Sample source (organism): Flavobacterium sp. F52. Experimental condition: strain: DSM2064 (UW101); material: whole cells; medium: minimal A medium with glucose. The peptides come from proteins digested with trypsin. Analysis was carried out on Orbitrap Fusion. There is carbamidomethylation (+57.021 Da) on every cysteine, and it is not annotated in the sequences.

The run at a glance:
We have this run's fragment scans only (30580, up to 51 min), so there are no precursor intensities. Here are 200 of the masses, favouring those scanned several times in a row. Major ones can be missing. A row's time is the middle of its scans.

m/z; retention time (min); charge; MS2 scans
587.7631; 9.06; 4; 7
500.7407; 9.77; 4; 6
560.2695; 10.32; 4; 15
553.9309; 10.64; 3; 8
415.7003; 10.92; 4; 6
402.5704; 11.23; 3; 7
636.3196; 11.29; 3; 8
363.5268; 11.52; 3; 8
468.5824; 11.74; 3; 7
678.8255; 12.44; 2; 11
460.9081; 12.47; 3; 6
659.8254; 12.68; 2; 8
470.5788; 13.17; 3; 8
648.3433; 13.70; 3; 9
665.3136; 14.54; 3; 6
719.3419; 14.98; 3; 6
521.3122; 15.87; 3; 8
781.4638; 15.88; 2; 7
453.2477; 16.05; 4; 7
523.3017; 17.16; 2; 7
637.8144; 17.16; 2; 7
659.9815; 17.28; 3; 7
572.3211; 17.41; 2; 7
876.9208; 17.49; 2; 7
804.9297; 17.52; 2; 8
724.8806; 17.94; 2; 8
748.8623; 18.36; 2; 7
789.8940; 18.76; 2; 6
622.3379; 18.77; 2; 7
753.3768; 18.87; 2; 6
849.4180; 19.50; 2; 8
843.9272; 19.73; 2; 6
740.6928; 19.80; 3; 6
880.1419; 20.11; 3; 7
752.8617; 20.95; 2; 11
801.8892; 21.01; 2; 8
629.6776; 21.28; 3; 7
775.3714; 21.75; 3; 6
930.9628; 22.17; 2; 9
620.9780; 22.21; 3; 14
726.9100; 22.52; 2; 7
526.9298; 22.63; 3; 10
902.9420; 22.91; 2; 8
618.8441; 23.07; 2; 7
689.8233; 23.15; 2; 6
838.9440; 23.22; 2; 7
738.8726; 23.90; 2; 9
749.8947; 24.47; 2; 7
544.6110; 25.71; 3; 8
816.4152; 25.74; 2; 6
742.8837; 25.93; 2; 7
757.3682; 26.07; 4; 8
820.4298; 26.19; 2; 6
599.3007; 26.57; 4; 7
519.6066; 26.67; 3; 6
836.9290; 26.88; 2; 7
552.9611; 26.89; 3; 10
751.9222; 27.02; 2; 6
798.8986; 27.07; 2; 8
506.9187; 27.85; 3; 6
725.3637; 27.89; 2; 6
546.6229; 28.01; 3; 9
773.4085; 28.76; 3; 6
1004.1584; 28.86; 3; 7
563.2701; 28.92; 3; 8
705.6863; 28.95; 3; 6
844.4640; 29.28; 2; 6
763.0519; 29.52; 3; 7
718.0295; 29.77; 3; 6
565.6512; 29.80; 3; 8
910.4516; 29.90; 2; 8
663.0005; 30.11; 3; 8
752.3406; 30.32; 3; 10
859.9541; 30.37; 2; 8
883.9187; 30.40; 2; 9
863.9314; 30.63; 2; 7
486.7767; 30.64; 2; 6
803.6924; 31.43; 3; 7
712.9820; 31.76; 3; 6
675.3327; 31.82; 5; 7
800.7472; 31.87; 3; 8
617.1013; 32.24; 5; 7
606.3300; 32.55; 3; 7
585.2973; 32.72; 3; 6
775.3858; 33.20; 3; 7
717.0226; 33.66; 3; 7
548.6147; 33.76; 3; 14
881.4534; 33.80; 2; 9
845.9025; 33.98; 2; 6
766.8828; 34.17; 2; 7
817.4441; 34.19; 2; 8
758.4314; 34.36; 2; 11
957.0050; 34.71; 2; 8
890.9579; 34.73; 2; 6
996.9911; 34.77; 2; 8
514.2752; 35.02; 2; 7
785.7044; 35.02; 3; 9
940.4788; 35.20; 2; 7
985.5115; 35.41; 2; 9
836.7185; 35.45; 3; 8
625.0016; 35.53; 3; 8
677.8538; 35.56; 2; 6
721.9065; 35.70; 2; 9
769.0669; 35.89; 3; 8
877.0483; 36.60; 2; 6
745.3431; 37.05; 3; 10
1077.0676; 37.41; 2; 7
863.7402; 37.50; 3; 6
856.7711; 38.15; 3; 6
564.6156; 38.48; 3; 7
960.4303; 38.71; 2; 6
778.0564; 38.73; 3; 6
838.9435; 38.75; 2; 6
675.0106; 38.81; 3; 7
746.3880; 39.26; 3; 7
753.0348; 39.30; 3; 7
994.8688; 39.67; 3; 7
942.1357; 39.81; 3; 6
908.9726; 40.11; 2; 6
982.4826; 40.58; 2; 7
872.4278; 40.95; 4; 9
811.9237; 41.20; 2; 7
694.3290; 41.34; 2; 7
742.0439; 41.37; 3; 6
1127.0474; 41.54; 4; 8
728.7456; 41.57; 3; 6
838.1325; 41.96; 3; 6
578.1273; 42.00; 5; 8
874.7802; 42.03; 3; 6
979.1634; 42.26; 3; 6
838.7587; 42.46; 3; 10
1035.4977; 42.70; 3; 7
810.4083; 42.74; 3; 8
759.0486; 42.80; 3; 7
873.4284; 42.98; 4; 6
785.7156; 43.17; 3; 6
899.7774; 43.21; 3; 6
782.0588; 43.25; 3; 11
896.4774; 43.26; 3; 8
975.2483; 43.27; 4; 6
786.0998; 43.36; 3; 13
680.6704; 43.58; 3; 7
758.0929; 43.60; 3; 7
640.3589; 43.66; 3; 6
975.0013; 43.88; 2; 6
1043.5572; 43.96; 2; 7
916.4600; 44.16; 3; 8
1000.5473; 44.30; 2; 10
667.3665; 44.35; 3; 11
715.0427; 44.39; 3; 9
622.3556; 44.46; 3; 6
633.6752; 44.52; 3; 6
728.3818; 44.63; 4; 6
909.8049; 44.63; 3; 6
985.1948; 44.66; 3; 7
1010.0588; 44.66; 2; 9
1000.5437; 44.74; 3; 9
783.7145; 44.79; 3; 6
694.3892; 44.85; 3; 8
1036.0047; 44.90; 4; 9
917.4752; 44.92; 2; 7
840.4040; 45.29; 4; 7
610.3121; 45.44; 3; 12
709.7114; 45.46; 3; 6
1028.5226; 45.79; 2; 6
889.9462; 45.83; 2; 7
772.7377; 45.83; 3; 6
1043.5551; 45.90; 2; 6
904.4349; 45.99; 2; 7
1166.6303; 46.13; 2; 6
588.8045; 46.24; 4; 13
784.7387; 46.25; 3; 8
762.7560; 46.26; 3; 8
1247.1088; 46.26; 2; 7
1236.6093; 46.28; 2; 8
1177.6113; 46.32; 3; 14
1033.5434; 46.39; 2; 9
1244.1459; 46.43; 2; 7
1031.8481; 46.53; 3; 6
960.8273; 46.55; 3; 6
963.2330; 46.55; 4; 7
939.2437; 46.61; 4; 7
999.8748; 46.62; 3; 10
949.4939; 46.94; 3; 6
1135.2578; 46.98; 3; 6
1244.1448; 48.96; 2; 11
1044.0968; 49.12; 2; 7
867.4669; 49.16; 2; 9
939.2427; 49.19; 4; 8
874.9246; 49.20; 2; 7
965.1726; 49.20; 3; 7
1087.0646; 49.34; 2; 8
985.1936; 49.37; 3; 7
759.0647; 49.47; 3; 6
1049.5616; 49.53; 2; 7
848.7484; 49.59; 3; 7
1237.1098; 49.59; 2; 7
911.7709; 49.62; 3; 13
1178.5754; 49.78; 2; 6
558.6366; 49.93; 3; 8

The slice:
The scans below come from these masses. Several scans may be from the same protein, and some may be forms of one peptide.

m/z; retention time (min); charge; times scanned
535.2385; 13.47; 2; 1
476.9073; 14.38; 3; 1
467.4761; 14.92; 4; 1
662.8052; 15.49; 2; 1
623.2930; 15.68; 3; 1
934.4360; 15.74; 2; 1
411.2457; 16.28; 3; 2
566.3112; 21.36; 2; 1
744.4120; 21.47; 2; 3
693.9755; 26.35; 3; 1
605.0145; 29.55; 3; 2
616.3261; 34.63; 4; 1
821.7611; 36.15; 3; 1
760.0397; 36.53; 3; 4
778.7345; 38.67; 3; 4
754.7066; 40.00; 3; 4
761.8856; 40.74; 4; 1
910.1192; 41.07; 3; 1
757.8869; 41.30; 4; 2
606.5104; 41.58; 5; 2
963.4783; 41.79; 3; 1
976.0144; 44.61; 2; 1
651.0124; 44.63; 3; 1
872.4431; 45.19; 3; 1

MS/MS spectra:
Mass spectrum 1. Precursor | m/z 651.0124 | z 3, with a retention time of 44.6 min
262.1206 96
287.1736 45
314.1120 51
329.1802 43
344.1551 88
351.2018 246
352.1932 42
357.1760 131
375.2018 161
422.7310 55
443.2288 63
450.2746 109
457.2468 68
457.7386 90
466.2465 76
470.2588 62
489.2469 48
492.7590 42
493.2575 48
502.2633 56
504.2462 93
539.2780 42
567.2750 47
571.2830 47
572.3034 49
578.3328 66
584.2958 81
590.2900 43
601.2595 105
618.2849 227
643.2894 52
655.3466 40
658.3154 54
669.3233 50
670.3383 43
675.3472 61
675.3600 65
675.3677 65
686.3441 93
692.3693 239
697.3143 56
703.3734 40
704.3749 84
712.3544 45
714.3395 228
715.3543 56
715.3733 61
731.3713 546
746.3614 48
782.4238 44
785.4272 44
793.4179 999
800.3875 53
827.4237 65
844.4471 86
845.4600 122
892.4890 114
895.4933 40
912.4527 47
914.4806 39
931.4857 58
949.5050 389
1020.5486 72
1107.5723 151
Putative peptide: FNIENLLSAGVTNQVFGK (99%)
Matched peaks: 262.1206 [b2] | 329.1802 [internal LSAG] | 344.1551 [internal TNQ] | 351.2018 [y3] | 357.1760 [internal NIE] | 375.2018 [b3] | 450.2746 [y4] | 466.2465 [y9-H2O²⁺] | 470.2588 [internal IENL] | 489.2469 [internal NQVF] | 502.2633 [y10-NH3²⁺] | 504.2462 [b4] | 578.3328 [y5] | 590.2900 [a5] | 601.2595 [b5-NH3] | 618.2849 [b5] | 675.3472 [y6-NH3] | 692.3693 [y6] | 703.3734 [a6] | 714.3395 [b6-NH3] | 731.3713 [b6] | 793.4179 [y7] | 827.4237 [b7-NH3] | 844.4471 [b7] | 845.4600 [y16²⁺] | 892.4890 [y8] | 931.4857 [b8] | 949.5050 [y9] | 1020.5486 [y10] | 1107.5723 [y11]

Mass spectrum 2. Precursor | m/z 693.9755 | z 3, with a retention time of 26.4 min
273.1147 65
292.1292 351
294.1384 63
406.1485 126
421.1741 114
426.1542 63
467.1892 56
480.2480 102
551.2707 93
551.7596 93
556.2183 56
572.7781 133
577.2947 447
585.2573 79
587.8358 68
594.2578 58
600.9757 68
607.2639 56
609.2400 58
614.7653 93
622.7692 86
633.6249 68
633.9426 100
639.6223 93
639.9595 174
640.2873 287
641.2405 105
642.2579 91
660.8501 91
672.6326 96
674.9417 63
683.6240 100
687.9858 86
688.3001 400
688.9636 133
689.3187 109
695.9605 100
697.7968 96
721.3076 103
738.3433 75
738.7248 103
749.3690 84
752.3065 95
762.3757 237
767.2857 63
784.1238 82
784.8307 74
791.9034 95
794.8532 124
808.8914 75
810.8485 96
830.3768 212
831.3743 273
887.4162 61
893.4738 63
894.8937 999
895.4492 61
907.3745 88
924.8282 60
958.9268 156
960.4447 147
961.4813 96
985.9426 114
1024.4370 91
Putative peptide: YQEADYKGTMMGQPFEGK (99%)
Matched peaks: 292.1292 [b2] | 421.1741 [b3] | 480.2480 [y4] | 577.2947 [y5] | 585.2573 [b10-H2O²⁺] | 594.2578 [b10²⁺] | 639.6223 [y17³⁺] | 639.9595 [y17³⁺ iso1] | 687.9858 [prec-H2O³⁺] | 688.3001 [b12²⁺] | 752.3065 [b13²⁺] | 762.3757 [y7] | 794.8532 [y14²⁺] | 830.3768 [y15²⁺] | 894.8937 [y16²⁺] | 958.9268 [y17²⁺]

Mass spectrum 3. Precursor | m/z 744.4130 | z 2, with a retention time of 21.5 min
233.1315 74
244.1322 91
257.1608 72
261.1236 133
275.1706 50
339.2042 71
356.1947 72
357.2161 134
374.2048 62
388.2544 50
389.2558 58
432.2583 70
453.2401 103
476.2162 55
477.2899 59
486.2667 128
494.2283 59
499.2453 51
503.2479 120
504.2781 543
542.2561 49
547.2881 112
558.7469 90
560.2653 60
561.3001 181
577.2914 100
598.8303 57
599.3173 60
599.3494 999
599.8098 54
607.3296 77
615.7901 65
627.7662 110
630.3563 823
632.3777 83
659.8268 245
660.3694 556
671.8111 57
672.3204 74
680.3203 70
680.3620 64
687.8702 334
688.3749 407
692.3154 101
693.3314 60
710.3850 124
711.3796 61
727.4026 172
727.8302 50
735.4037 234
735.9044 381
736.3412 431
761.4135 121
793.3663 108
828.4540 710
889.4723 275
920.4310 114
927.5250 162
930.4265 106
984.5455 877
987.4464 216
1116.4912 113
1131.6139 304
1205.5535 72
Putative peptide: IDKFGVTQPNIQK (99%)
Source protein: Multifunctional fusion protein (secD, A0ABY0LKE6, Flavobacterium anhuiense)
Matched peaks: 257.1608 [y2-H2O] | 275.1706 [y2] | 339.2042 [b3-H2O] | 356.1947 [internal NIQ] | 357.2161 [b3] | 388.2544 [y3] | 432.2583 [internal KFGV] | 486.2667 [b4-H2O] | 504.2781 [b4] | 561.3001 [b5] | 599.3494 [y5] | 607.3296 [b11²⁺] | 630.3563 [y11²⁺] | 632.3777 [a6] | 660.3694 [b6] | 687.8702 [y12²⁺] | 688.3749 [y12²⁺ iso1] | 710.3850 [y6-NH3] | 727.4026 [y6] | 735.4037 [prec-H2O²⁺] | 735.9044 [prec-NH3²⁺] | 761.4135 [b7] | 828.4540 [y7] | 889.4723 [b8] | 927.5250 [y8] | 984.5455 [y9] | 1131.6139 [y10]

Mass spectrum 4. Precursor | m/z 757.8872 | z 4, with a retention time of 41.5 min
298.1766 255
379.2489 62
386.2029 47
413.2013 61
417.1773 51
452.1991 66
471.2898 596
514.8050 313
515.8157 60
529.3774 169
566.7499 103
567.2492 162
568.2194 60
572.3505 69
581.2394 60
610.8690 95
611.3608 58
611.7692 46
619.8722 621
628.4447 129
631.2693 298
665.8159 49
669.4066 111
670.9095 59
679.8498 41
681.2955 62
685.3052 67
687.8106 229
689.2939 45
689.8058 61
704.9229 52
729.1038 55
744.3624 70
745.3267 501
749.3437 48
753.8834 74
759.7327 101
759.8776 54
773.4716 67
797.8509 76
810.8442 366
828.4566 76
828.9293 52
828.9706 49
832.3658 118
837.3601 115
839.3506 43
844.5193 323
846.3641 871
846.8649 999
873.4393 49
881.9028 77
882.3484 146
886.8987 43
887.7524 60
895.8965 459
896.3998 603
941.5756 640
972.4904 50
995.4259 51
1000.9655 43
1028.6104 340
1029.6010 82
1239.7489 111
Putative peptide: GAWHEWDIHEIDMAVPLSPSEVLLKR (99%)
Source protein: Glucosamine-6-phosphate deaminase (nagB, A0ABY0LSH6, Flavobacterium anhuiense)
Matched peaks: 298.1766 [internal PLS] | 379.2489 [y6²⁺] | 413.2013 [internal PSEV] | 417.1773 [internal DMAV] | 452.1991 [b4] | 471.2898 [y8²⁺] | 514.8050 [y9²⁺] | 529.3774 [y4] | 566.7499 [b9²⁺] | 581.2394 [b5] | 610.8690 [y11-H2O²⁺] | 611.3608 [y11-NH3²⁺] | 619.8722 [y11²⁺] | 628.4447 [y5] | 631.2693 [b10²⁺] | 669.4066 [y12²⁺] | 687.8106 [b11²⁺] | 704.9229 [y13²⁺] | 745.3267 [b12²⁺] | 810.8442 [b13²⁺] | 837.3601 [b14-H2O²⁺] | 844.5193 [y7] | 846.3641 [b14²⁺] | 846.8649 [b14²⁺ iso1] | 882.3484 [b7] | 886.8987 [b15-H2O²⁺] | 895.8965 [b15²⁺] | 896.3998 [b15²⁺ iso1] | 941.5756 [y8] | 995.4259 [b8] | 1000.9655 [b17²⁺] | 1028.6104 [y9]

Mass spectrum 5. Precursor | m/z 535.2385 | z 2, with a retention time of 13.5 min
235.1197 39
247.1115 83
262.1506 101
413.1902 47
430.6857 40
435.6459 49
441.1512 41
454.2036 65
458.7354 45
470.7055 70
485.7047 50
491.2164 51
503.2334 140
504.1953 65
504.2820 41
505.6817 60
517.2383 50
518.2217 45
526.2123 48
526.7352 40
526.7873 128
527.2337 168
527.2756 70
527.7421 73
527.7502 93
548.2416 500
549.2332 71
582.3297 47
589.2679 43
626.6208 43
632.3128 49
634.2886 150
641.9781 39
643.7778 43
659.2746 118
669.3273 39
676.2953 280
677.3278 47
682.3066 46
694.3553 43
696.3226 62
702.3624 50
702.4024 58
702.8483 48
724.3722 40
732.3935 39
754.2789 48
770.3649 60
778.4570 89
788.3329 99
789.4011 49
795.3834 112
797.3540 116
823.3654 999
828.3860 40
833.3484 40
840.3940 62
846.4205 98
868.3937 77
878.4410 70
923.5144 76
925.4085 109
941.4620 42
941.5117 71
Putative peptide: VM[Oxidation]FQGNDSR (99%)
Source protein: Glucosamine-6-phosphate deaminase (nagB, A0ABY0LSH6, Flavobacterium anhuiense)
Matched peaks: 247.1115 [b2] | 262.1506 [y2] | 485.7047 [y8²⁺] | 491.2164 [y4] | 548.2416 [y5] | 659.2746 [y6-NH3] | 676.2953 [y6] | 823.3654 [y7]

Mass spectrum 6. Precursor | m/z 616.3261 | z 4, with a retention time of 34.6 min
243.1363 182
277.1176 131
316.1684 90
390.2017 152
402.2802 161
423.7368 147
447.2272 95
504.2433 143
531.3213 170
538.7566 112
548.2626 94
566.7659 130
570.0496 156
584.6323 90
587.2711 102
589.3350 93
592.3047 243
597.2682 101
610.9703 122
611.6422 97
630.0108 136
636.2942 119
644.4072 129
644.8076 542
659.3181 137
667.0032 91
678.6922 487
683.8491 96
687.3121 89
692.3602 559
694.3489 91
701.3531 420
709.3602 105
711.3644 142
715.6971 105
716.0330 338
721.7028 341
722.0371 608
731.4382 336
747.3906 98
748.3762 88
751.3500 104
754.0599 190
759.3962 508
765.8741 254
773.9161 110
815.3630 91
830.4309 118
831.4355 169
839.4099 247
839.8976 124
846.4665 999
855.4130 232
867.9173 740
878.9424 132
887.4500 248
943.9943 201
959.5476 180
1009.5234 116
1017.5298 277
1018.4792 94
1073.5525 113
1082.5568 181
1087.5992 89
Putative peptide: SVIEFLNNKSENQIDSLEVRK (99%)
Source protein: Glucosamine-6-phosphate deaminase (nagB, A0ABY0LSH6, Flavobacterium anhuiense)
Matched peaks: 390.2017 [internal IEF] | 402.2802 [y3] | 423.7368 [y7²⁺] | 504.2433 [internal EFLN] | 531.3213 [y4] | 644.4072 [y5] | 678.6922 [y17³⁺] | 709.3602 [y12²⁺] | 721.7028 [y18³⁺] | 722.0371 [y18³⁺ iso1] | 731.4382 [y6] | 759.3962 [y19³⁺] | 830.4309 [y14²⁺] | 846.4665 [y7] | 878.9424 [y15-NH3²⁺] | 887.4500 [y15²⁺] | 943.9943 [y16²⁺] | 959.5476 [y8] | 1017.5298 [y17²⁺] | 1087.5992 [y9]

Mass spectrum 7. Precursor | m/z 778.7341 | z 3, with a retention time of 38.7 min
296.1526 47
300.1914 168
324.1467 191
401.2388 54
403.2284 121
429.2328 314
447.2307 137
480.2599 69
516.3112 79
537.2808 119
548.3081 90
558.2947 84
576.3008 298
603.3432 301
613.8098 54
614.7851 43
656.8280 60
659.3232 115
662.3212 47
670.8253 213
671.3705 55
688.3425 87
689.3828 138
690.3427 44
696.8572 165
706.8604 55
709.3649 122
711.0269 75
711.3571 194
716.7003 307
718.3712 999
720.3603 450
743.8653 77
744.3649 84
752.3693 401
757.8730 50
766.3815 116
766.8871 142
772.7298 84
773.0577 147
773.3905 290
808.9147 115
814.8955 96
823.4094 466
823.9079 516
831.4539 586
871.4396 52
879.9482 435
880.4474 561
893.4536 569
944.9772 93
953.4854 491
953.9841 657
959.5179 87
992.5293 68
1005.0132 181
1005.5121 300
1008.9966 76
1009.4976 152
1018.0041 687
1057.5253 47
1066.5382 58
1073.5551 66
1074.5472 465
Against scan 6, this peptide measures about 128.09 Da lighter. Shifted by that mass: scan 6's y4 to 403.2284 (y3 here), y5 to 516.3112 (y4 here), y6 to 603.3432 (y5 here), y7 to 718.3712 (y6 here), y8 to 831.4539 (y7 here).
Putative peptide: SVIEFLNNKSENQIDSLEVR (99%)
Source protein: Glucosamine-6-phosphate deaminase (nagB, A0ABY0LSH6, Flavobacterium anhuiense)
Matched peaks: 300.1914 [b3] | 401.2388 [a4] | 403.2284 [y3] | 429.2328 [b4] | 480.2599 [y8²⁺] | 516.3112 [y4] | 537.2808 [y9²⁺] | 548.3081 [a5] | 558.2947 [b5-H2O] | 576.3008 [b5] | 603.3432 [y5] | 671.3705 [b6-H2O] | 688.3425 [b12²⁺] | 689.3828 [b6] | 709.3649 [y12²⁺] | 716.7003 [y18³⁺] | 718.3712 [y6] | 743.8653 [b13-NH3²⁺] | 744.3649 [b13-NH3²⁺ iso1] | 752.3693 [b13²⁺] | 757.8730 [y13-NH3²⁺] | 766.3815 [y13²⁺] | 766.8871 [y13²⁺ iso1] | 772.7298 [prec-H2O³⁺] | 773.0577 [prec-NH3³⁺] | 773.3905 [prec-NH3³⁺ iso1] | 808.9147 [b14²⁺] | 814.8955 [y14-NH3²⁺] | 823.4094 [y14²⁺] | 823.9079 [y14²⁺ iso1] | 831.4539 [y7] | 871.4396 [y15-NH3²⁺] | 879.9482 [y15²⁺] | 880.4474 [y15²⁺ iso1] | 944.9772 [y16-NH3²⁺] | 953.4854 [y16²⁺] | 953.9841 [y16²⁺ iso1] | 959.5179 [y8] | 1008.9966 [y17-H2O²⁺] | 1009.4976 [y17-NH3²⁺] | 1018.0041 [y17²⁺] | 1073.5551 [y9] | 1074.5472 [y18²⁺]

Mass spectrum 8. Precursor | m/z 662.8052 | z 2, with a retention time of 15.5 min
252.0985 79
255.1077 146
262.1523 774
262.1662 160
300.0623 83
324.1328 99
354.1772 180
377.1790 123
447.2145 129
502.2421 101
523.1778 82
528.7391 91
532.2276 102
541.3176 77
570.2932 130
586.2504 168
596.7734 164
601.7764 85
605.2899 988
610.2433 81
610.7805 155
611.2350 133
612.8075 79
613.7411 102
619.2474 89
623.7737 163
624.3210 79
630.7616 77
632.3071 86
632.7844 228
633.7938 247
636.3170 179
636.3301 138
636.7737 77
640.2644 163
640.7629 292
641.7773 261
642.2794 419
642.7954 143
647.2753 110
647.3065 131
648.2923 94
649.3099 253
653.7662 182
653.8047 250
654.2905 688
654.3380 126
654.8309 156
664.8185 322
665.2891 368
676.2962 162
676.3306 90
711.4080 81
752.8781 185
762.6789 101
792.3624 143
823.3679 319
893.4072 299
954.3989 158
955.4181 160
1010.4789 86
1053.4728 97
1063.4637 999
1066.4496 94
Against scan 5, the neutral mass is about 255.13 Da heavier. The peaks in common include scan 5's y2, y6 and y7. Moved by the same mass: that scan's b2 to 502.2421 (b4 here).
Putative peptide: DRVMFQGNDSR (99%)
Source protein: Glucosamine-6-phosphate deaminase (nagB, A0ABY0LSH6, Flavobacterium anhuiense)
Matched peaks: 255.1077 [b2-NH3] | 262.1523 [y2] | 354.1772 [b3-NH3] | 377.1790 [y3] | 502.2421 [b4] | 532.2276 [b9²⁺] | 596.7734 [y10-NH3²⁺] | 605.2899 [y10²⁺] | 649.3099 [b5] | 653.8047 [prec-H2O²⁺] | 654.2905 [prec-NH3²⁺] | 676.2962 [y6] | 823.3679 [y7] | 954.3989 [y8] | 1053.4728 [y9] | 1063.4637 [b9]

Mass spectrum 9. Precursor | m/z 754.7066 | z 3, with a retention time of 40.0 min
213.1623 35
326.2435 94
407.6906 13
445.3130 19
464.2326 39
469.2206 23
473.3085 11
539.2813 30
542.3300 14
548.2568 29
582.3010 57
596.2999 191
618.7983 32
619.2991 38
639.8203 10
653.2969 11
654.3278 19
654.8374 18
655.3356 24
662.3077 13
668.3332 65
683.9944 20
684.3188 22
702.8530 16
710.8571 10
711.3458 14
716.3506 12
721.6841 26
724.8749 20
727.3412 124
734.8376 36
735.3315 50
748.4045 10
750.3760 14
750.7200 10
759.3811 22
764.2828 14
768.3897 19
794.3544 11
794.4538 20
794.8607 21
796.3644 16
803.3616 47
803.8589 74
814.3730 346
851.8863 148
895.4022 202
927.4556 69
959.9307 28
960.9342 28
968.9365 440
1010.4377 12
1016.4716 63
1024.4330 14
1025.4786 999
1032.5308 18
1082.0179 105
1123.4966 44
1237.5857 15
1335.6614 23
Putative peptide: VILFSPHPDDDVISMGGTFSK (99%)
Source protein: Glucosamine-6-phosphate deaminase (nagB, A0ABY0LSH6, Flavobacterium anhuiense)
Matched peaks: 213.1623 [b2] | 326.2435 [b3] | 407.6906 [y8²⁺] | 445.3130 [a4] | 464.2326 [y9²⁺] | 469.2206 [internal FSPH] | 473.3085 [b4] | 539.2813 [y5] | 542.3300 [b5-H2O] | 596.2999 [y6] | 618.7983 [b11²⁺] | 619.2991 [b11²⁺ iso1] | 668.3332 [b12²⁺] | 721.6841 [y20³⁺] | 724.8749 [b13²⁺] | 727.3412 [y7] | 734.8376 [y14²⁺] | 759.3811 [b14-H2O²⁺] | 768.3897 [b14²⁺] | 794.3544 [y15-H2O²⁺] | 794.4538 [b7] | 794.8607 [y15-H2O²⁺ iso1] | 796.3644 [y8-H2O] | 803.3616 [y15²⁺] | 803.8589 [y15²⁺ iso1] | 814.3730 [y8] | 851.8863 [y16²⁺] | 895.4022 [y17²⁺] | 927.4556 [y9] | 959.9307 [y18-H2O²⁺] | 968.9365 [y18²⁺] | 1016.4716 [y19-H2O²⁺] | 1025.4786 [y19²⁺] | 1082.0179 [y20²⁺] | 1335.6614 [b12]

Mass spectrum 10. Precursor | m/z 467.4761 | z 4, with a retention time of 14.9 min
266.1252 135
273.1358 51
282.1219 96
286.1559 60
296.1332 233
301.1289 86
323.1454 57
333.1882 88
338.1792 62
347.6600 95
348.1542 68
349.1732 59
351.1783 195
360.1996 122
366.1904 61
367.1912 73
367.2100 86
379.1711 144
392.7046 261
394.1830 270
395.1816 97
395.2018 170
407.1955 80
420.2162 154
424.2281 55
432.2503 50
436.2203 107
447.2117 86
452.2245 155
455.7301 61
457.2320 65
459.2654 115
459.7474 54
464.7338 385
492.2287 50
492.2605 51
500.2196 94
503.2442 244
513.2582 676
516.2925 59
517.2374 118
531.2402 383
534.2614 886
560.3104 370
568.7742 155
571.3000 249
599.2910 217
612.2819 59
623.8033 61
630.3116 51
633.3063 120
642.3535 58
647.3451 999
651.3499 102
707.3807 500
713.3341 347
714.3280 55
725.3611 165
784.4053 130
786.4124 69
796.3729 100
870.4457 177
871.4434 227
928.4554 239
Putative peptide: TGHVGFNEPGSHINSGTR (99%)
Source protein: Glucosamine-6-phosphate deaminase (nagB, A0ABY0LSH6, Flavobacterium anhuiense)
Matched peaks: 296.1332 [b3] | 333.1882 [y3] | 338.1792 [internal SHI] | 351.1783 [internal GHVG] | 367.2100 [a4] | 379.1711 [internal PGSH] | 392.7046 [y7²⁺] | 395.2018 [b4] | 420.2162 [y4] | 424.2281 [a5] | 436.2203 [y8²⁺] | 452.2245 [b5] | 455.7301 [y9-H2O²⁺] | 464.7338 [y9²⁺] | 513.2582 [y10²⁺] | 517.2374 [y5-NH3] | 531.2402 [b16³⁺] | 534.2614 [y5] | 568.7742 [y11-H2O²⁺] | 571.3000 [a6] | 599.2910 [b6] | 630.3116 [y6-NH3] | 647.3451 [y6] | 713.3341 [b7] | 784.4053 [y7] | 796.3729 [b16²⁺] | 871.4434 [y8] | 928.4554 [y9]
Another precursor seems to contribute: HQGAHYFTVGQR, charge 3, m/z 467.56; its peaks: 266.1252 [b2] | 323.1454 [b3] | 360.1996 [y3] | 394.1830 [b4] | 459.2654 [y4] | 560.3104 [y5] | 707.3807 [y6] | 870.4457 [y7]

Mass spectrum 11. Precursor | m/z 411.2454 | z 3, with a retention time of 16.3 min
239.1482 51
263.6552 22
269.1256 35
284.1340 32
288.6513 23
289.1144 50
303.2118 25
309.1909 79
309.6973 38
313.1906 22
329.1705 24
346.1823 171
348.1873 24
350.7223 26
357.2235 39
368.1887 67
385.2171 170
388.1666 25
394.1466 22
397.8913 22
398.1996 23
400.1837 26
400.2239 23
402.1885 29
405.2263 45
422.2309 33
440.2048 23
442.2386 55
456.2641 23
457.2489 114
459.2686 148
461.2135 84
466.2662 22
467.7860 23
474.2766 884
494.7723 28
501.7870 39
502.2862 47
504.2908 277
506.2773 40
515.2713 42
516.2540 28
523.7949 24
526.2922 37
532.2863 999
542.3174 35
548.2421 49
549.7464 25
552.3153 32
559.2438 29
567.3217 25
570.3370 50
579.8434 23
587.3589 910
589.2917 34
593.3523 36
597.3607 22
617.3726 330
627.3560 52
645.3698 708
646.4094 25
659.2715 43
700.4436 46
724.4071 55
Putative peptide: VREFIIGNRK (99%)
Source protein: Multifunctional fusion protein (secD, A0ABY0LKE6, Flavobacterium anhuiense)
Matched peaks: 239.1482 [b2-NH3] | 303.2118 [y2] | 350.7223 [y6²⁺] | 357.2235 [a3] | 368.1887 [b3-NH3] | 385.2171 [b3] | 400.2239 [y3-NH3] | 456.2641 [y4-H2O] | 457.2489 [y4-NH3] | 474.2766 [y4] | 504.2908 [a4] | 532.2863 [b4] | 570.3370 [y5-NH3] | 587.3589 [y5] | 617.3726 [a5] | 627.3560 [b5-H2O] | 645.3698 [b5] | 700.4436 [y6]

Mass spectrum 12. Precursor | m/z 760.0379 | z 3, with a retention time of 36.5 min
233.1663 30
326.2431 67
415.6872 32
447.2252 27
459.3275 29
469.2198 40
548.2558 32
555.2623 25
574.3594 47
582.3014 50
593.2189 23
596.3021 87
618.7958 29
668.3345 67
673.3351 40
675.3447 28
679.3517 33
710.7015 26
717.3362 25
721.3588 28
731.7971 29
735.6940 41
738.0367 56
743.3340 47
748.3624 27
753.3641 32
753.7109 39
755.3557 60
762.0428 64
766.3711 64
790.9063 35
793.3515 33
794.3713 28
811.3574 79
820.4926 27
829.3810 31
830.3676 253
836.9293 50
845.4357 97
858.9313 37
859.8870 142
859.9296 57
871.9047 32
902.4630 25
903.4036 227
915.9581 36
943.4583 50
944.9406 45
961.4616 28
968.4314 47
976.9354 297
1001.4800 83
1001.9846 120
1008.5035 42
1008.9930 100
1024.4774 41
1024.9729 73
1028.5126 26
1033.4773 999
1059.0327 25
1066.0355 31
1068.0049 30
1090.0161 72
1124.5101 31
Against scan 9, this peptide measures about 15.99 Da heavier. The peaks in common include that scan's b3, b11²⁺, b12²⁺ and y6. Moved by the same mass, divided by the ion's charge: that scan's y7 to 743.3340, y8 to 830.3676, y8²⁺ to 415.6872, y9 to 943.4583, y15²⁺ to 811.3574.
Putative peptide: VILFSPHPDDDVISM[Oxidation]GGTFSK (99%)
Source protein: Glucosamine-6-phosphate deaminase (nagB, A0ABY0LSH6, Flavobacterium anhuiense)
Matched peaks: 326.2431 [b3] | 415.6872 [y8²⁺] | 447.2252 [internal VISM[Oxidation]] | 469.2198 [internal FSPH] | 596.3021 [y6] | 618.7958 [b11²⁺] | 668.3345 [b12²⁺] | 743.3340 [y7] | 766.3711 [y8-CH4SO] | 811.3574 [y15²⁺] | 830.3676 [y8] | 859.8870 [y16²⁺] | 903.4036 [y17²⁺] | 943.4583 [y9] | 944.9406 [y18-CH4SO²⁺] | 968.4314 [y18-NH3²⁺] | 976.9354 [y18²⁺] | 1001.4800 [y19-CH4SO²⁺] | 1001.9846 [y19-CH4SO²⁺ iso1] | 1024.4774 [y19-H2O²⁺] | 1024.9729 [y19-NH3²⁺] | 1033.4773 [y19²⁺] | 1090.0161 [y20²⁺]

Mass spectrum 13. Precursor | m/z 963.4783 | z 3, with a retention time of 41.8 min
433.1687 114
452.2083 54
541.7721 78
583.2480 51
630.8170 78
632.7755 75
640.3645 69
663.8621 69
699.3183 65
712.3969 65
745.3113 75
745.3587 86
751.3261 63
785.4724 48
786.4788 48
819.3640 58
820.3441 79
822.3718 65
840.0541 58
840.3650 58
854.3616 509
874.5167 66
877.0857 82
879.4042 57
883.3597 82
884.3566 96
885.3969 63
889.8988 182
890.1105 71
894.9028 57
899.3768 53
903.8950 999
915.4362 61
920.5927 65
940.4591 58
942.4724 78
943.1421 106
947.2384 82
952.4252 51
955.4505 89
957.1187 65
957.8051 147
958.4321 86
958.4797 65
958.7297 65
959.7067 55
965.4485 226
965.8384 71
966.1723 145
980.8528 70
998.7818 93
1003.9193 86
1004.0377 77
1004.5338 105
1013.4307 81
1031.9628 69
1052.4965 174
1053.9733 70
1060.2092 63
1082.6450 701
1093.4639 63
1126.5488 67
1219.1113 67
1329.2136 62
Putative peptide: GAWHEWDIHEIDM[Oxidation]AVPLSPSEVLLK (90%)
Source protein: Glucosamine-6-phosphate deaminase (nagB, A0ABY0LSH6, Flavobacterium anhuiense)
Matched peaks: 452.2083 [b4] | 785.4724 [y7] | 786.4788 [y7 iso1] | 854.3616 [b14²⁺] | 894.9028 [b15-H2O²⁺] | 903.8950 [b15²⁺] | 952.4252 [b16²⁺] | 957.8051 [prec-NH3³⁺] | 1004.0377 [y18²⁺] | 1004.5338 [y18²⁺ iso1] | 1052.4965 [b18²⁺] | 1082.6450 [y10] | 1219.1113 [y21²⁺]

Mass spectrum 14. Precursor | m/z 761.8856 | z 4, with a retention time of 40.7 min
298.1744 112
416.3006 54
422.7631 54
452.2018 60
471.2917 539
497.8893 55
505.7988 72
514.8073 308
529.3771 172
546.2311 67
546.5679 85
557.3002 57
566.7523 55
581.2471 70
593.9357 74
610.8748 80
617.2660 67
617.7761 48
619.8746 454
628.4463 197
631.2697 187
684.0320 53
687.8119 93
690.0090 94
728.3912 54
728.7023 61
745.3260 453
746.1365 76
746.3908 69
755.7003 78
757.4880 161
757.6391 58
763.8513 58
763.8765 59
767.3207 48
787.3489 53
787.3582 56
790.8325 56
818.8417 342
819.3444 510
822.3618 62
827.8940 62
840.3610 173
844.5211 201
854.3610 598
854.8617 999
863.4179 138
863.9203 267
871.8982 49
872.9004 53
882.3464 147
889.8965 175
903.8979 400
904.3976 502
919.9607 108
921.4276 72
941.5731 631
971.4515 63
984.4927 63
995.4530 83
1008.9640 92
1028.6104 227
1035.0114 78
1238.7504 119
Against scan 4, this peptide measures about 15.99 Da heavier. The peaks in common include scan 4's y4, y5, y7, y8, y8²⁺, y9, y9²⁺ and y11²⁺. Moved by the same mass, divided by the ion's charge: scan 4's b13²⁺ to 818.8417, b14²⁺ to 854.3610, b15²⁺ to 903.8979, b17²⁺ to 1008.9640.
Putative peptide: GAWHEWDIHEIDM[Oxidation]AVPLSPSEVLLKR (99%)
Source protein: Glucosamine-6-phosphate deaminase (nagB, A0ABY0LSH6, Flavobacterium anhuiense)
Matched peaks: 298.1744 [internal PLS] | 416.3006 [y3] | 422.7631 [y7²⁺] | 452.2018 [b4] | 471.2917 [y8²⁺] | 505.7988 [y9-H2O²⁺] | 514.8073 [y9²⁺] | 529.3771 [y4] | 546.2311 [b13³⁺] | 546.5679 [b13³⁺ iso1] | 566.7523 [b9²⁺] | 581.2471 [b5] | 610.8748 [y11-H2O²⁺] | 619.8746 [y11²⁺] | 628.4463 [y5] | 631.2697 [b10²⁺] | 684.0320 [y18³⁺] | 687.8119 [b11²⁺] | 745.3260 [b12²⁺] | 757.4880 [y6] | 757.6391 [prec-NH3⁴⁺] | 767.3207 [b6] | 818.8417 [b13²⁺] | 819.3444 [b13²⁺ iso1] | 844.5211 [y7] | 854.3610 [b14²⁺] | 854.8617 [b14²⁺ iso1] | 882.3464 [b7] | 903.8979 [b15²⁺] | 904.3976 [b15²⁺ iso1] | 941.5731 [y8] | 1008.9640 [b17²⁺] | 1028.6104 [y9] | 1238.7504 [y11]

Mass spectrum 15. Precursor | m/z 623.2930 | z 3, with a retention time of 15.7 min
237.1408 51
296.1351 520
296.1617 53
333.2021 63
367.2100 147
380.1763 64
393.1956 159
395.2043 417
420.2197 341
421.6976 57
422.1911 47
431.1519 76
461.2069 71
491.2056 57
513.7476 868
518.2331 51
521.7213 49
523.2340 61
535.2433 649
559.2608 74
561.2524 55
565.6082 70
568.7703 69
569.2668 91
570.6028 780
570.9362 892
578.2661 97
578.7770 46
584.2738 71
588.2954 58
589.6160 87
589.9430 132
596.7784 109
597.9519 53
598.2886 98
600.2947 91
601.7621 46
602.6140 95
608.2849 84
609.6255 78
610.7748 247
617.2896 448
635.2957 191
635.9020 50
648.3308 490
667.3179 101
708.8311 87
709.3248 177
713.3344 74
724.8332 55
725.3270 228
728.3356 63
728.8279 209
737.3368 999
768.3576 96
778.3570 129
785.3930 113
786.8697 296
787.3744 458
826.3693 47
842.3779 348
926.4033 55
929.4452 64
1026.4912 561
Relative to scan 10, this peptide measures about 0.98 Da heavier. The peaks in common include scan 10's b3, b4, b7 and y4. Shifted by that mass, divided by the ion's charge: scan 10's y5 to 535.2433, y6 to 648.3308, y7 to 785.3930, y7²⁺ to 393.1956, y9 to 929.4452.
Putative peptide: TGHVGFNEPGSHIN[Deamidated]SGTR (99%)
Source protein: Glucosamine-6-phosphate deaminase (nagB, A0ABY0LSH6, Flavobacterium anhuiense)
Matched peaks: 296.1351 [b3] | 367.2100 [a4] | 393.1956 [y7²⁺] | 395.2043 [b4] | 420.2197 [y4] | 421.6976 [b8²⁺] | 461.2069 [b9-H2O²⁺] | 513.7476 [y10²⁺] | 535.2433 [y5] | 569.2668 [y11-H2O²⁺] | 570.6028 [y16³⁺] | 570.9362 [y16³⁺ iso1] | 578.2661 [y11²⁺] | 601.7621 [b12-H2O²⁺] | 610.7748 [b12²⁺] | 617.2896 [prec-H2O³⁺] | 635.2957 [y12²⁺] | 648.3308 [y6] | 667.3179 [b13²⁺] | 708.8311 [y13²⁺] | 713.3344 [b7] | 724.8332 [b14²⁺] | 728.3356 [y14-H2O²⁺] | 728.8279 [y14-NH3²⁺] | 737.3368 [y14²⁺] | 768.3576 [b15²⁺] | 778.3570 [y15-NH3²⁺] | 785.3930 [y7] | 786.8697 [y15²⁺] | 787.3744 [y15²⁺ iso1] | 842.3779 [b8] | 929.4452 [y9] | 1026.4912 [y10]

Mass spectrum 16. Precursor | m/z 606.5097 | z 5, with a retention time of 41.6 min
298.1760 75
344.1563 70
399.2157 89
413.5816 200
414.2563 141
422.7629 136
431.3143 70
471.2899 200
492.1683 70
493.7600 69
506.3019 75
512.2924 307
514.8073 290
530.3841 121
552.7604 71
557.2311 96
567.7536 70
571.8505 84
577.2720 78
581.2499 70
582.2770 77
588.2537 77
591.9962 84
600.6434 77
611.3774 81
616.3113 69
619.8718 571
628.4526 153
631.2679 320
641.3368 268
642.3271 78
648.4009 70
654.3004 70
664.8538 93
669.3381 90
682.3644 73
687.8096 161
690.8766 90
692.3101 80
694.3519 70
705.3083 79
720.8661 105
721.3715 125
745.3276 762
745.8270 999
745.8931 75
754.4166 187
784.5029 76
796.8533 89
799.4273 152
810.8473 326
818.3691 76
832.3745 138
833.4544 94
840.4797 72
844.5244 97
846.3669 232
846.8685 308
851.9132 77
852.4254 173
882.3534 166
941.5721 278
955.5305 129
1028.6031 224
Same neutral mass as scan 4, at another charge and at about the same time. Shared peaks include that scan's b14²⁺, y5, y7, y8, y8²⁺, y9, y9²⁺ and y11²⁺.
Putative peptide: GAWHEWDIHEIDMAVPLSPSEVLLKR (90%)
Source protein: Glucosamine-6-phosphate deaminase (nagB, A0ABY0LSH6, Flavobacterium anhuiense)
Matched peaks: 298.1760 [internal PLS] | 413.5816 [y11³⁺] | 414.2563 [y7-NH3²⁺] | 422.7629 [y7²⁺] | 471.2899 [y8²⁺] | 506.3019 [y9-NH3²⁺] | 514.8073 [y9²⁺] | 581.2499 [b5] | 619.8718 [y11²⁺] | 628.4526 [y5] | 631.2679 [b10²⁺] | 687.8096 [b11²⁺] | 745.3276 [b12²⁺] | 745.8270 [b12²⁺ iso1] | 810.8473 [b13²⁺] | 844.5244 [y7] | 846.3669 [b14²⁺] | 846.8685 [b14²⁺ iso1] | 882.3534 [b7] | 941.5721 [y8] | 1028.6031 [y9]

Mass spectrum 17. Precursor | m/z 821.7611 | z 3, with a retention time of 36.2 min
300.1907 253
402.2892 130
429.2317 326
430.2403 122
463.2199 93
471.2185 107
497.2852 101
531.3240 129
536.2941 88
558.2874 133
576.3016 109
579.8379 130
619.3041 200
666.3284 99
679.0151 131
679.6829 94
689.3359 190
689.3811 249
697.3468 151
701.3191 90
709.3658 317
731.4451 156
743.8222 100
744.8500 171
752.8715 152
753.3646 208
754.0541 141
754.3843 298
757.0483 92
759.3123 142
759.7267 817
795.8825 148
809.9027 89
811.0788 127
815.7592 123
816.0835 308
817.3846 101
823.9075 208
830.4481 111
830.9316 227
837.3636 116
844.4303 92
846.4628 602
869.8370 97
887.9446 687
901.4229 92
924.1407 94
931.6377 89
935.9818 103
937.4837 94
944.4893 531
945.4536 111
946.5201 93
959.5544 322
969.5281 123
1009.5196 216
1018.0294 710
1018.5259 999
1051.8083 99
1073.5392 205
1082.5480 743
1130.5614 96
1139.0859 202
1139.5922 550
Against scan 6, the neutral mass is about 0.99 Da heavier. Shared peaks include that scan's y3, y4, y6, y7, y8 and y12²⁺. Shifted by that mass, divided by the ion's charge: that scan's y14²⁺ to 830.9316, y15²⁺ to 887.9446, y16²⁺ to 944.4893, y17²⁺ to 1018.0294, y19³⁺ to 759.7267.
Putative peptide: SVIEFLNN[Deamidated]KSENQIDSLEVRK (75%) or SVIEFLN[Deamidated]NKSENQIDSLEVRK (25%)
The doubt is over which residue is modified.
Source protein: Glucosamine-6-phosphate deaminase (nagB, A0ABY0LSH6, Flavobacterium anhuiense)
Matched peaks, assuming the first: 300.1907 [b3] | 402.2892 [y3] | 429.2317 [b4] | 471.2185 [internal NQID] | 531.3240 [y4] | 558.2874 [b5-H2O] | 576.3016 [b5] | 689.3811 [b6] | 709.3658 [y12²⁺] | 731.4451 [y6] | 752.8715 [b13²⁺] | 759.7267 [y19³⁺] | 815.7592 [prec-H2O³⁺] | 816.0835 [prec-NH3³⁺] | 830.9316 [y14²⁺] | 846.4628 [y7] | 887.9446 [y15²⁺] | 901.4229 [b8-NH3] | 935.9818 [y16-NH3²⁺] | 944.4893 [y16²⁺] | 959.5544 [y8] | 1009.5196 [y17-NH3²⁺] | 1018.0294 [y17²⁺] | 1018.5259 [y17²⁺ iso1] | 1073.5392 [y18-H2O²⁺] | 1082.5480 [y18²⁺] | 1130.5614 [y19-NH3²⁺] | 1139.0859 [y19²⁺]

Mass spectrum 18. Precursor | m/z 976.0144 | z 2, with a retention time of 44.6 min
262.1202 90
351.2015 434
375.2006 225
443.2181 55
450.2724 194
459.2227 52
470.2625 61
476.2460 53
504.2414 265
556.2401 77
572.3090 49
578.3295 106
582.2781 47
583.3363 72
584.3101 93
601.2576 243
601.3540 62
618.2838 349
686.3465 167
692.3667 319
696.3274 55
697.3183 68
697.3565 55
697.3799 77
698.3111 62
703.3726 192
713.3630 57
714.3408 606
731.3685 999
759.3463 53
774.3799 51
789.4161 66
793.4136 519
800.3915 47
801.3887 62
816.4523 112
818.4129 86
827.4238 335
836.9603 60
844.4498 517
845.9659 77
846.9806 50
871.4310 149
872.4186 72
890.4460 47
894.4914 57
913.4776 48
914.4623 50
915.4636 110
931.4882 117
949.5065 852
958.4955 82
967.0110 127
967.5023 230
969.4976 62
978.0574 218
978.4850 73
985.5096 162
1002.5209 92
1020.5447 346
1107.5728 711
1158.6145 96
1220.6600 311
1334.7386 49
Same neutral mass as scan 1, in a different charge state and at about the same time. Shared peaks include that scan's y3, y4, y5, y6, y7, y9, y10 and y11.
Putative peptide: FNIENLLSAGVTNQVFGK (99%)
Matched peaks: 262.1202 [b2] | 351.2015 [y3] | 375.2006 [b3] | 450.2724 [y4] | 470.2625 [internal IENL] | 476.2460 [a4] | 504.2414 [b4] | 578.3295 [y5] | 601.2576 [b5-NH3] | 618.2838 [b5] | 692.3667 [y6] | 703.3726 [a6] | 713.3630 [b6-H2O] | 714.3408 [b6-NH3] | 731.3685 [b6] | 793.4136 [y7] | 816.4523 [a7] | 827.4238 [b7-NH3] | 836.9603 [y16-NH3²⁺] | 844.4498 [b7] | 913.4776 [b8-H2O] | 914.4623 [b8-NH3] | 931.4882 [b8] | 949.5065 [y9] | 967.0110 [prec-H2O²⁺] | 967.5023 [prec-NH3²⁺] | 985.5096 [b9-NH3] | 1002.5209 [b9] | 1020.5447 [y10] | 1107.5728 [y11] | 1158.6145 [b11] | 1220.6600 [y12]

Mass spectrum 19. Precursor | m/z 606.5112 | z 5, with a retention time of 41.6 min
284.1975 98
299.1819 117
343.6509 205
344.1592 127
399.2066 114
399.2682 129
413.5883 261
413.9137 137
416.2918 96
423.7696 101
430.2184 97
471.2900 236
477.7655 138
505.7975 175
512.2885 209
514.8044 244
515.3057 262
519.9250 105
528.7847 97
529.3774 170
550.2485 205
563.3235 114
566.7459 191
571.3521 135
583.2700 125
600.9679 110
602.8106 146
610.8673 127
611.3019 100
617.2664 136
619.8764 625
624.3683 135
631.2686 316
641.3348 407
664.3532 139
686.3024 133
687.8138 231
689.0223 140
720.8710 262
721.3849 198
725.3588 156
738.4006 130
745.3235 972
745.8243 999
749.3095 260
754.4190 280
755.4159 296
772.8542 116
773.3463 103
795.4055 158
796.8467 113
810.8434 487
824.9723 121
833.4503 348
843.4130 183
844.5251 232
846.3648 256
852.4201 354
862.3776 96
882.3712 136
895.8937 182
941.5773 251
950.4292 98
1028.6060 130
Same neutral mass as scan 4, at another charge and at about the same time. Shared peaks include that scan's b15²⁺, y4, y7, y8, y8²⁺, y9, y9²⁺ and y11²⁺.
Putative peptide: GAWHEWDIHEIDMAVPLSPSEVLLKR (99%)
Source protein: Glucosamine-6-phosphate deaminase (nagB, A0ABY0LSH6, Flavobacterium anhuiense)
Matched peaks: 399.2066 [internal MAVP] | 399.2682 [y3-NH3] | 413.5883 [y11³⁺] | 416.2918 [y3] | 471.2900 [y8²⁺] | 505.7975 [y9-H2O²⁺] | 514.8044 [y9²⁺] | 515.3057 [y9²⁺ iso1] | 529.3774 [y4] | 566.7459 [b9²⁺] | 571.3521 [y10²⁺] | 610.8673 [y11-H2O²⁺] | 611.3019 [internal PLSPSE] | 619.8764 [y11²⁺] | 631.2686 [b10²⁺] | 687.8138 [b11²⁺] | 745.3235 [b12²⁺] | 745.8243 [b12²⁺ iso1] | 749.3095 [b6-H2O] | 810.8434 [b13²⁺] | 844.5251 [y7] | 846.3648 [b14²⁺] | 895.8937 [b15²⁺] | 941.5773 [y8] | 1028.6060 [y9]

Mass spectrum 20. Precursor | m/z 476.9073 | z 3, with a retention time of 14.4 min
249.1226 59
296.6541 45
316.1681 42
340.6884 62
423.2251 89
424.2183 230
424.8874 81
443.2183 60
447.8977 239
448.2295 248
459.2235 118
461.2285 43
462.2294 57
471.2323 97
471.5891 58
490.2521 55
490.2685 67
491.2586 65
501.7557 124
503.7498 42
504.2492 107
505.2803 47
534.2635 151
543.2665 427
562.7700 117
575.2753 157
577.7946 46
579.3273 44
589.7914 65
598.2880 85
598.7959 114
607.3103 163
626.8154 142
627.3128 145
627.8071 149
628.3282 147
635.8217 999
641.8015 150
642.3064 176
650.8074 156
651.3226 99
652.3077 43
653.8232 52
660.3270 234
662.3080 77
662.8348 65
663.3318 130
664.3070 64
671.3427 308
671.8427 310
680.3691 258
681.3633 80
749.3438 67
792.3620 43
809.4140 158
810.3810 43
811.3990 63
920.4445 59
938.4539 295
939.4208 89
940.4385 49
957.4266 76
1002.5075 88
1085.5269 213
Putative peptide: SAGKFEETRFEK (99%)
Source protein: Glucosamine-6-phosphate deaminase (nagB, A0ABY0LSH6, Flavobacterium anhuiense)
Matched peaks: 340.6884 [y5²⁺] | 423.2251 [y3] | 424.2183 [y10³⁺] | 447.8977 [y11³⁺] | 448.2295 [y11³⁺ iso1] | 462.2294 [internal GKFE] | 471.2323 [prec-NH3³⁺] | 491.2586 [b5] | 503.7498 [b9²⁺] | 534.2635 [y8-H2O²⁺] | 543.2665 [y8²⁺] | 579.3273 [y4] | 598.7959 [y9-NH3²⁺] | 607.3103 [y9²⁺] | 626.8154 [y10-H2O²⁺] | 627.3128 [y10-NH3²⁺] | 635.8217 [y10²⁺] | 641.8015 [b11²⁺] | 642.3064 [b11²⁺ iso1] | 662.8348 [y11-NH3²⁺] | 671.3427 [y11²⁺] | 671.8427 [y11²⁺ iso1] | 680.3691 [y5] | 749.3438 [b7] | 809.4140 [y6] | 920.4445 [y7-H2O] | 938.4539 [y7] | 1085.5269 [y8]

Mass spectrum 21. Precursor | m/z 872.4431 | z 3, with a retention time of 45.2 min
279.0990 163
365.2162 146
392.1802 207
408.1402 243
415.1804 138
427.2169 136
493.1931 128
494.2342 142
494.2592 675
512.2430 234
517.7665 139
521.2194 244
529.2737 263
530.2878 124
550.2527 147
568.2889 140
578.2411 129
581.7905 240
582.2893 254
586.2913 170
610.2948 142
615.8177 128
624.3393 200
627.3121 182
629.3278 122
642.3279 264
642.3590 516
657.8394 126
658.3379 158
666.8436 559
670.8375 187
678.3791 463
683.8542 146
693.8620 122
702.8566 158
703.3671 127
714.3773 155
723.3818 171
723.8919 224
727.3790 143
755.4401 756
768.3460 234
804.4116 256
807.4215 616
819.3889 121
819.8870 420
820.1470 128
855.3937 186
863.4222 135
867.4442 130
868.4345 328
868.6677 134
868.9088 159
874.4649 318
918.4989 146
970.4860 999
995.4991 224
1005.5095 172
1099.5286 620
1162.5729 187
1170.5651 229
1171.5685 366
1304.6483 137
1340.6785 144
Putative peptide: NKNTAILYDELGLAEYEAIEAFK (99%)
Source protein: Glucosamine-6-phosphate deaminase (nagB, A0ABY0LSH6, Flavobacterium anhuiense)
Matched peaks: 279.0990 [internal YD] | 365.2162 [y3] | 392.1802 [internal LYD] | 408.1402 [internal YDE] | 415.1804 [internal DELG] | 493.1931 [internal AEYE] | 494.2592 [y4] | 512.2430 [b5-NH3] | 521.2194 [internal LYDE] | 529.2737 [b5] | 581.7905 [b10²⁺] | 582.2893 [b10²⁺ iso1] | 624.3393 [b6-H2O] | 629.3278 [b11-H2O²⁺] | 642.3279 [y11²⁺] | 642.3590 [b6] | 657.8394 [b12-H2O²⁺] | 658.3379 [b12-NH3²⁺] | 666.8436 [b12²⁺] | 670.8375 [y12²⁺] | 678.3791 [y6] | 714.3773 [b13-H2O²⁺] | 723.3818 [b13²⁺] | 727.3790 [y13²⁺] | 755.4401 [b7] | 807.4215 [y7] | 918.4989 [b8] | 970.4860 [y8] | 1099.5286 [y9] | 1162.5729 [b10] | 1170.5651 [y10] | 1340.6785 [y12]

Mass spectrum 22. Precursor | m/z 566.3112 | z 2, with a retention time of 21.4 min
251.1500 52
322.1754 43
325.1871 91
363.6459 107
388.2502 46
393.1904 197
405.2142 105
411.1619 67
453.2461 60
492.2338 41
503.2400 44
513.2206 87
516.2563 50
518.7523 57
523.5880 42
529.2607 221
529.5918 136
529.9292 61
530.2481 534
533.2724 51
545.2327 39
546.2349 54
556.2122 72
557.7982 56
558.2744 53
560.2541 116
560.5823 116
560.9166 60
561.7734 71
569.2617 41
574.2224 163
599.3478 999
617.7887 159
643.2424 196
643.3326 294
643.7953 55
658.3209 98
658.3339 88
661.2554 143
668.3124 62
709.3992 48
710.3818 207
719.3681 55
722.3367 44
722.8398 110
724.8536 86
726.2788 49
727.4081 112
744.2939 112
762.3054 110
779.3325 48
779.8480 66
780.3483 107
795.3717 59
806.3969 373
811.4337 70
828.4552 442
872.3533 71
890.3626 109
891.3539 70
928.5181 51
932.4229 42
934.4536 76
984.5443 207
Relative to scan 3, this peptide measures about 356.20 Da lighter. Shared peaks include that scan's y3, y5, y6, y7 and y9. Moved by the same mass: that scan's b7 to 405.2142 (b4 here), b8 to 533.2724 (b5 here).
Putative peptide: FGVTQPNIQK (99%)
Source protein: Multifunctional fusion protein (secD, A0ABY0LKE6, Flavobacterium anhuiense)
Matched peaks: 325.1871 [internal PNI] | 388.2502 [y3] | 405.2142 [b4] | 453.2461 [internal QPNI] | 533.2724 [b5] | 557.7982 [prec-NH3²⁺] | 599.3478 [y5] | 710.3818 [y6-NH3] | 727.4081 [y6] | 811.4337 [y7-NH3] | 828.4552 [y7] | 984.5443 [y9]

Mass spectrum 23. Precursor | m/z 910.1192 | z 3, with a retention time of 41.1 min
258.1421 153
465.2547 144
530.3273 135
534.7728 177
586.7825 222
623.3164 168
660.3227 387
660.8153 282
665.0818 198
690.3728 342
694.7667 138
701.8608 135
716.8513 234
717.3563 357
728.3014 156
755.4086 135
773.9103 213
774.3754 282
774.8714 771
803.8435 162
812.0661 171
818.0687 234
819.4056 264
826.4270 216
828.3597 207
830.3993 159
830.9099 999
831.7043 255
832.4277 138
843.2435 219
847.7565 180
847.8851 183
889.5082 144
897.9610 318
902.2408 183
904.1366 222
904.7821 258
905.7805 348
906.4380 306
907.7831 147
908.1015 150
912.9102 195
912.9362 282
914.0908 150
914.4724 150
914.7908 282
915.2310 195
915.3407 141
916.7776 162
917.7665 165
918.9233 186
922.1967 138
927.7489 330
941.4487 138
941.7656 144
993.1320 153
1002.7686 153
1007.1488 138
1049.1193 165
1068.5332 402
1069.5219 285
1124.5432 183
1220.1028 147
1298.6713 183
Putative peptide: YIGLKDEN[Deamidated]THFLDLPFYETGQVK (70%) or none of these (30%)
Source protein: Glucosamine-6-phosphate deaminase (nagB, A0ABY0LSH6, Flavobacterium anhuiense), if the peptide is right
Matched peaks: 258.1421 [y5-NH3²⁺] | 534.7728 [y9²⁺] | 586.7825 [b10²⁺] | 660.3227 [b11²⁺] | 690.3728 [b6] | 716.8513 [b12²⁺] | 717.3563 [b12²⁺ iso1] | 774.3754 [b13²⁺] | 818.0687 [y21³⁺] | 830.9099 [b14²⁺] | 897.9610 [y15²⁺] | 1068.5332 [y9]

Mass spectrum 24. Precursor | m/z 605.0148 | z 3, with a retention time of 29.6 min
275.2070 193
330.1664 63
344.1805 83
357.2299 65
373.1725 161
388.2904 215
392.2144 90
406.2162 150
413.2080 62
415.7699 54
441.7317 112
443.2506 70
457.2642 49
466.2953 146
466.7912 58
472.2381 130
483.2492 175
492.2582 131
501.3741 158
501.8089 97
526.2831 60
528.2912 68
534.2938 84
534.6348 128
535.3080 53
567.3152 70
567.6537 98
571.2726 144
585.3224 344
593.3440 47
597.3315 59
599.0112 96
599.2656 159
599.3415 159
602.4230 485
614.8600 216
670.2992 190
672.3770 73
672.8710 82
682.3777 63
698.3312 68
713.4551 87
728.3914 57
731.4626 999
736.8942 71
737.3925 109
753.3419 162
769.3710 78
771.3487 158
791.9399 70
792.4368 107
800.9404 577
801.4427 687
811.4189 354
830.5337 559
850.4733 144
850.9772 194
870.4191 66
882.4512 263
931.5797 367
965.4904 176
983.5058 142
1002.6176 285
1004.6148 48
Putative peptide: IVKEDPEATVETIIKK (99%)
Matched peaks: 275.2070 [y2] | 330.1664 [internal TVE] | 344.1805 [internal ETI] | 357.2299 [y6-H2O²⁺] | 373.1725 [internal KED] | 388.2904 [y3] | 406.2162 [b7²⁺] | 415.7699 [y7²⁺] | 441.7317 [b8²⁺] | 443.2506 [internal VETI] | 457.2642 [internal ETII] | 466.2953 [y8²⁺] | 472.2381 [internal VKED] | 483.2492 [b9-H2O²⁺] | 492.2582 [b9²⁺] | 501.3741 [y4] | 501.8089 [y9²⁺] | 534.2938 [y14³⁺] | 567.3152 [b5-H2O] | 585.3224 [b5] | 599.0112 [prec-H2O³⁺] | 599.3415 [prec-NH3³⁺] | 602.4230 [y5] | 614.8600 [y11²⁺] | 672.3770 [y12²⁺] | 682.3777 [b6] | 713.4551 [y6-H2O] | 731.4626 [y6] | 736.8942 [y13²⁺] | 737.3925 [y13²⁺ iso1] | 791.9399 [y14-H2O²⁺] | 792.4368 [y14-NH3²⁺] | 800.9404 [y14²⁺] | 801.4427 [y14²⁺ iso1] | 811.4189 [b7] | 830.5337 [y7] | 850.4733 [y15²⁺] | 850.9772 [y15²⁺ iso1] | 882.4512 [b8] | 931.5797 [y8] | 965.4904 [b9-H2O] | 983.5058 [b9] | 1002.6176 [y9]

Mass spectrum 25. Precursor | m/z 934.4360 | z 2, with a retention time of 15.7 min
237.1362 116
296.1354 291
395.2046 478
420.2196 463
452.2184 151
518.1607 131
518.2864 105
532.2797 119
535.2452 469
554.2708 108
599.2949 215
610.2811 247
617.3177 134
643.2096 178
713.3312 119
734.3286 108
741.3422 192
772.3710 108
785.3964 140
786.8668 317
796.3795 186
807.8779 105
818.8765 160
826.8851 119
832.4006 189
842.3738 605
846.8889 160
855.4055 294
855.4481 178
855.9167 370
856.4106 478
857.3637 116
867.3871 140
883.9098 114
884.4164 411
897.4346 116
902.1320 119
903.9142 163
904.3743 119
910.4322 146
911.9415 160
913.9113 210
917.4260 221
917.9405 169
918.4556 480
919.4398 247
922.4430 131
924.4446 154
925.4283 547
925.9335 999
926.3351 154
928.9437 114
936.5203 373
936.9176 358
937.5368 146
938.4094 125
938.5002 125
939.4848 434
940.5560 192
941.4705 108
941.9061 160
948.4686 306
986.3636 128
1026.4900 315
Same neutral mass as scan 15, at another charge and at about the same time. Recurring here: scan 15's b4, b7, b8, y4, y5, y7, y10 and y15²⁺.
Putative peptide: TGHVGFNEPGSHIN[Deamidated]SGTR (99%)
Source protein: Glucosamine-6-phosphate deaminase (nagB, A0ABY0LSH6, Flavobacterium anhuiense)
Matched peaks: 296.1354 [b3] | 395.2046 [b4] | 420.2196 [y4] | 452.2184 [b5] | 535.2452 [y5] | 599.2949 [b6] | 713.3312 [b7] | 785.3964 [y7] | 786.8668 [y15²⁺] | 842.3738 [b8] | 846.8889 [y16-NH3²⁺] | 855.4055 [y16²⁺] | 883.9098 [y17²⁺] | 925.4283 [prec-H2O²⁺] | 925.9335 [prec-NH3²⁺] | 1026.4900 [y10]

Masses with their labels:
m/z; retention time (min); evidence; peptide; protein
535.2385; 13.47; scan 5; VM[Oxidation]FQGNDSR; nagB
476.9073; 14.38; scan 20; SAGKFEETRFEK; nagB
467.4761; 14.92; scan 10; TGHVGFNEPGSHINSGTR; nagB
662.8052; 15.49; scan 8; DRVMFQGNDSR; nagB
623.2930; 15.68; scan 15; TGHVGFNEPGSHIN[Deamidated]SGTR; nagB
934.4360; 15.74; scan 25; TGHVGFNEPGSHIN[Deamidated]SGTR; nagB
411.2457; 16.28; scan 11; VREFIIGNRK; secD
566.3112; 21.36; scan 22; FGVTQPNIQK; secD
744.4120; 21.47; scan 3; IDKFGVTQPNIQK; secD
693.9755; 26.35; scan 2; YQEADYKGTMMGQPFEGK; -
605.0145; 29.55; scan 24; IVKEDPEATVETIIKK; -
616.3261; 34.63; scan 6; SVIEFLNNKSENQIDSLEVRK; nagB
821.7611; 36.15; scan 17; SVIEFLNN[Deamidated]KSENQIDSLEVRK (site uncertain); nagB
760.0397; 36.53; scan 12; VILFSPHPDDDVISM[Oxidation]GGTFSK; nagB
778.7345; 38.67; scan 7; SVIEFLNNKSENQIDSLEVR; nagB
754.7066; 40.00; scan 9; VILFSPHPDDDVISMGGTFSK; nagB
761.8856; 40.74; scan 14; GAWHEWDIHEIDM[Oxidation]AVPLSPSEVLLKR; nagB
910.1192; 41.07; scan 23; YIGLKDEN[Deamidated]THFLDLPFYETGQVK (uncertain); nagB, if the peptide is right
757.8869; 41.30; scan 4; GAWHEWDIHEIDMAVPLSPSEVLLKR; nagB
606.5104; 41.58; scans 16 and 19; GAWHEWDIHEIDMAVPLSPSEVLLKR; nagB
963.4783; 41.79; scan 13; GAWHEWDIHEIDM[Oxidation]AVPLSPSEVLLK; nagB
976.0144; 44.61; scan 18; FNIENLLSAGVTNQVFGK; -
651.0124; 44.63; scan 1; FNIENLLSAGVTNQVFGK; -
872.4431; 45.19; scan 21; NKNTAILYDELGLAEYEAIEAFK; nagB

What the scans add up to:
- Scans 3, 11 and 22: 3 peptides of Multifunctional fusion protein (secD, A0ABY0LKE6, Flavobacterium anhuiense). These scans cover residues 194-206 and 902-911 of its 996 residues.
- Scans 4, 5, 6, 7, 8, 9, 10, 12, 13, 14, 15, 16, 17, 19, 20, 21 and 25: 10 peptides of Glucosamine-6-phosphate deaminase (nagB, A0ABY0LSH6, Flavobacterium anhuiense). These scans cover residues 15-26, 168-185, 371-391, 438-458, 563-588, 599-609 and 619-641 of its 645 residues. Scan 23 may belong here too.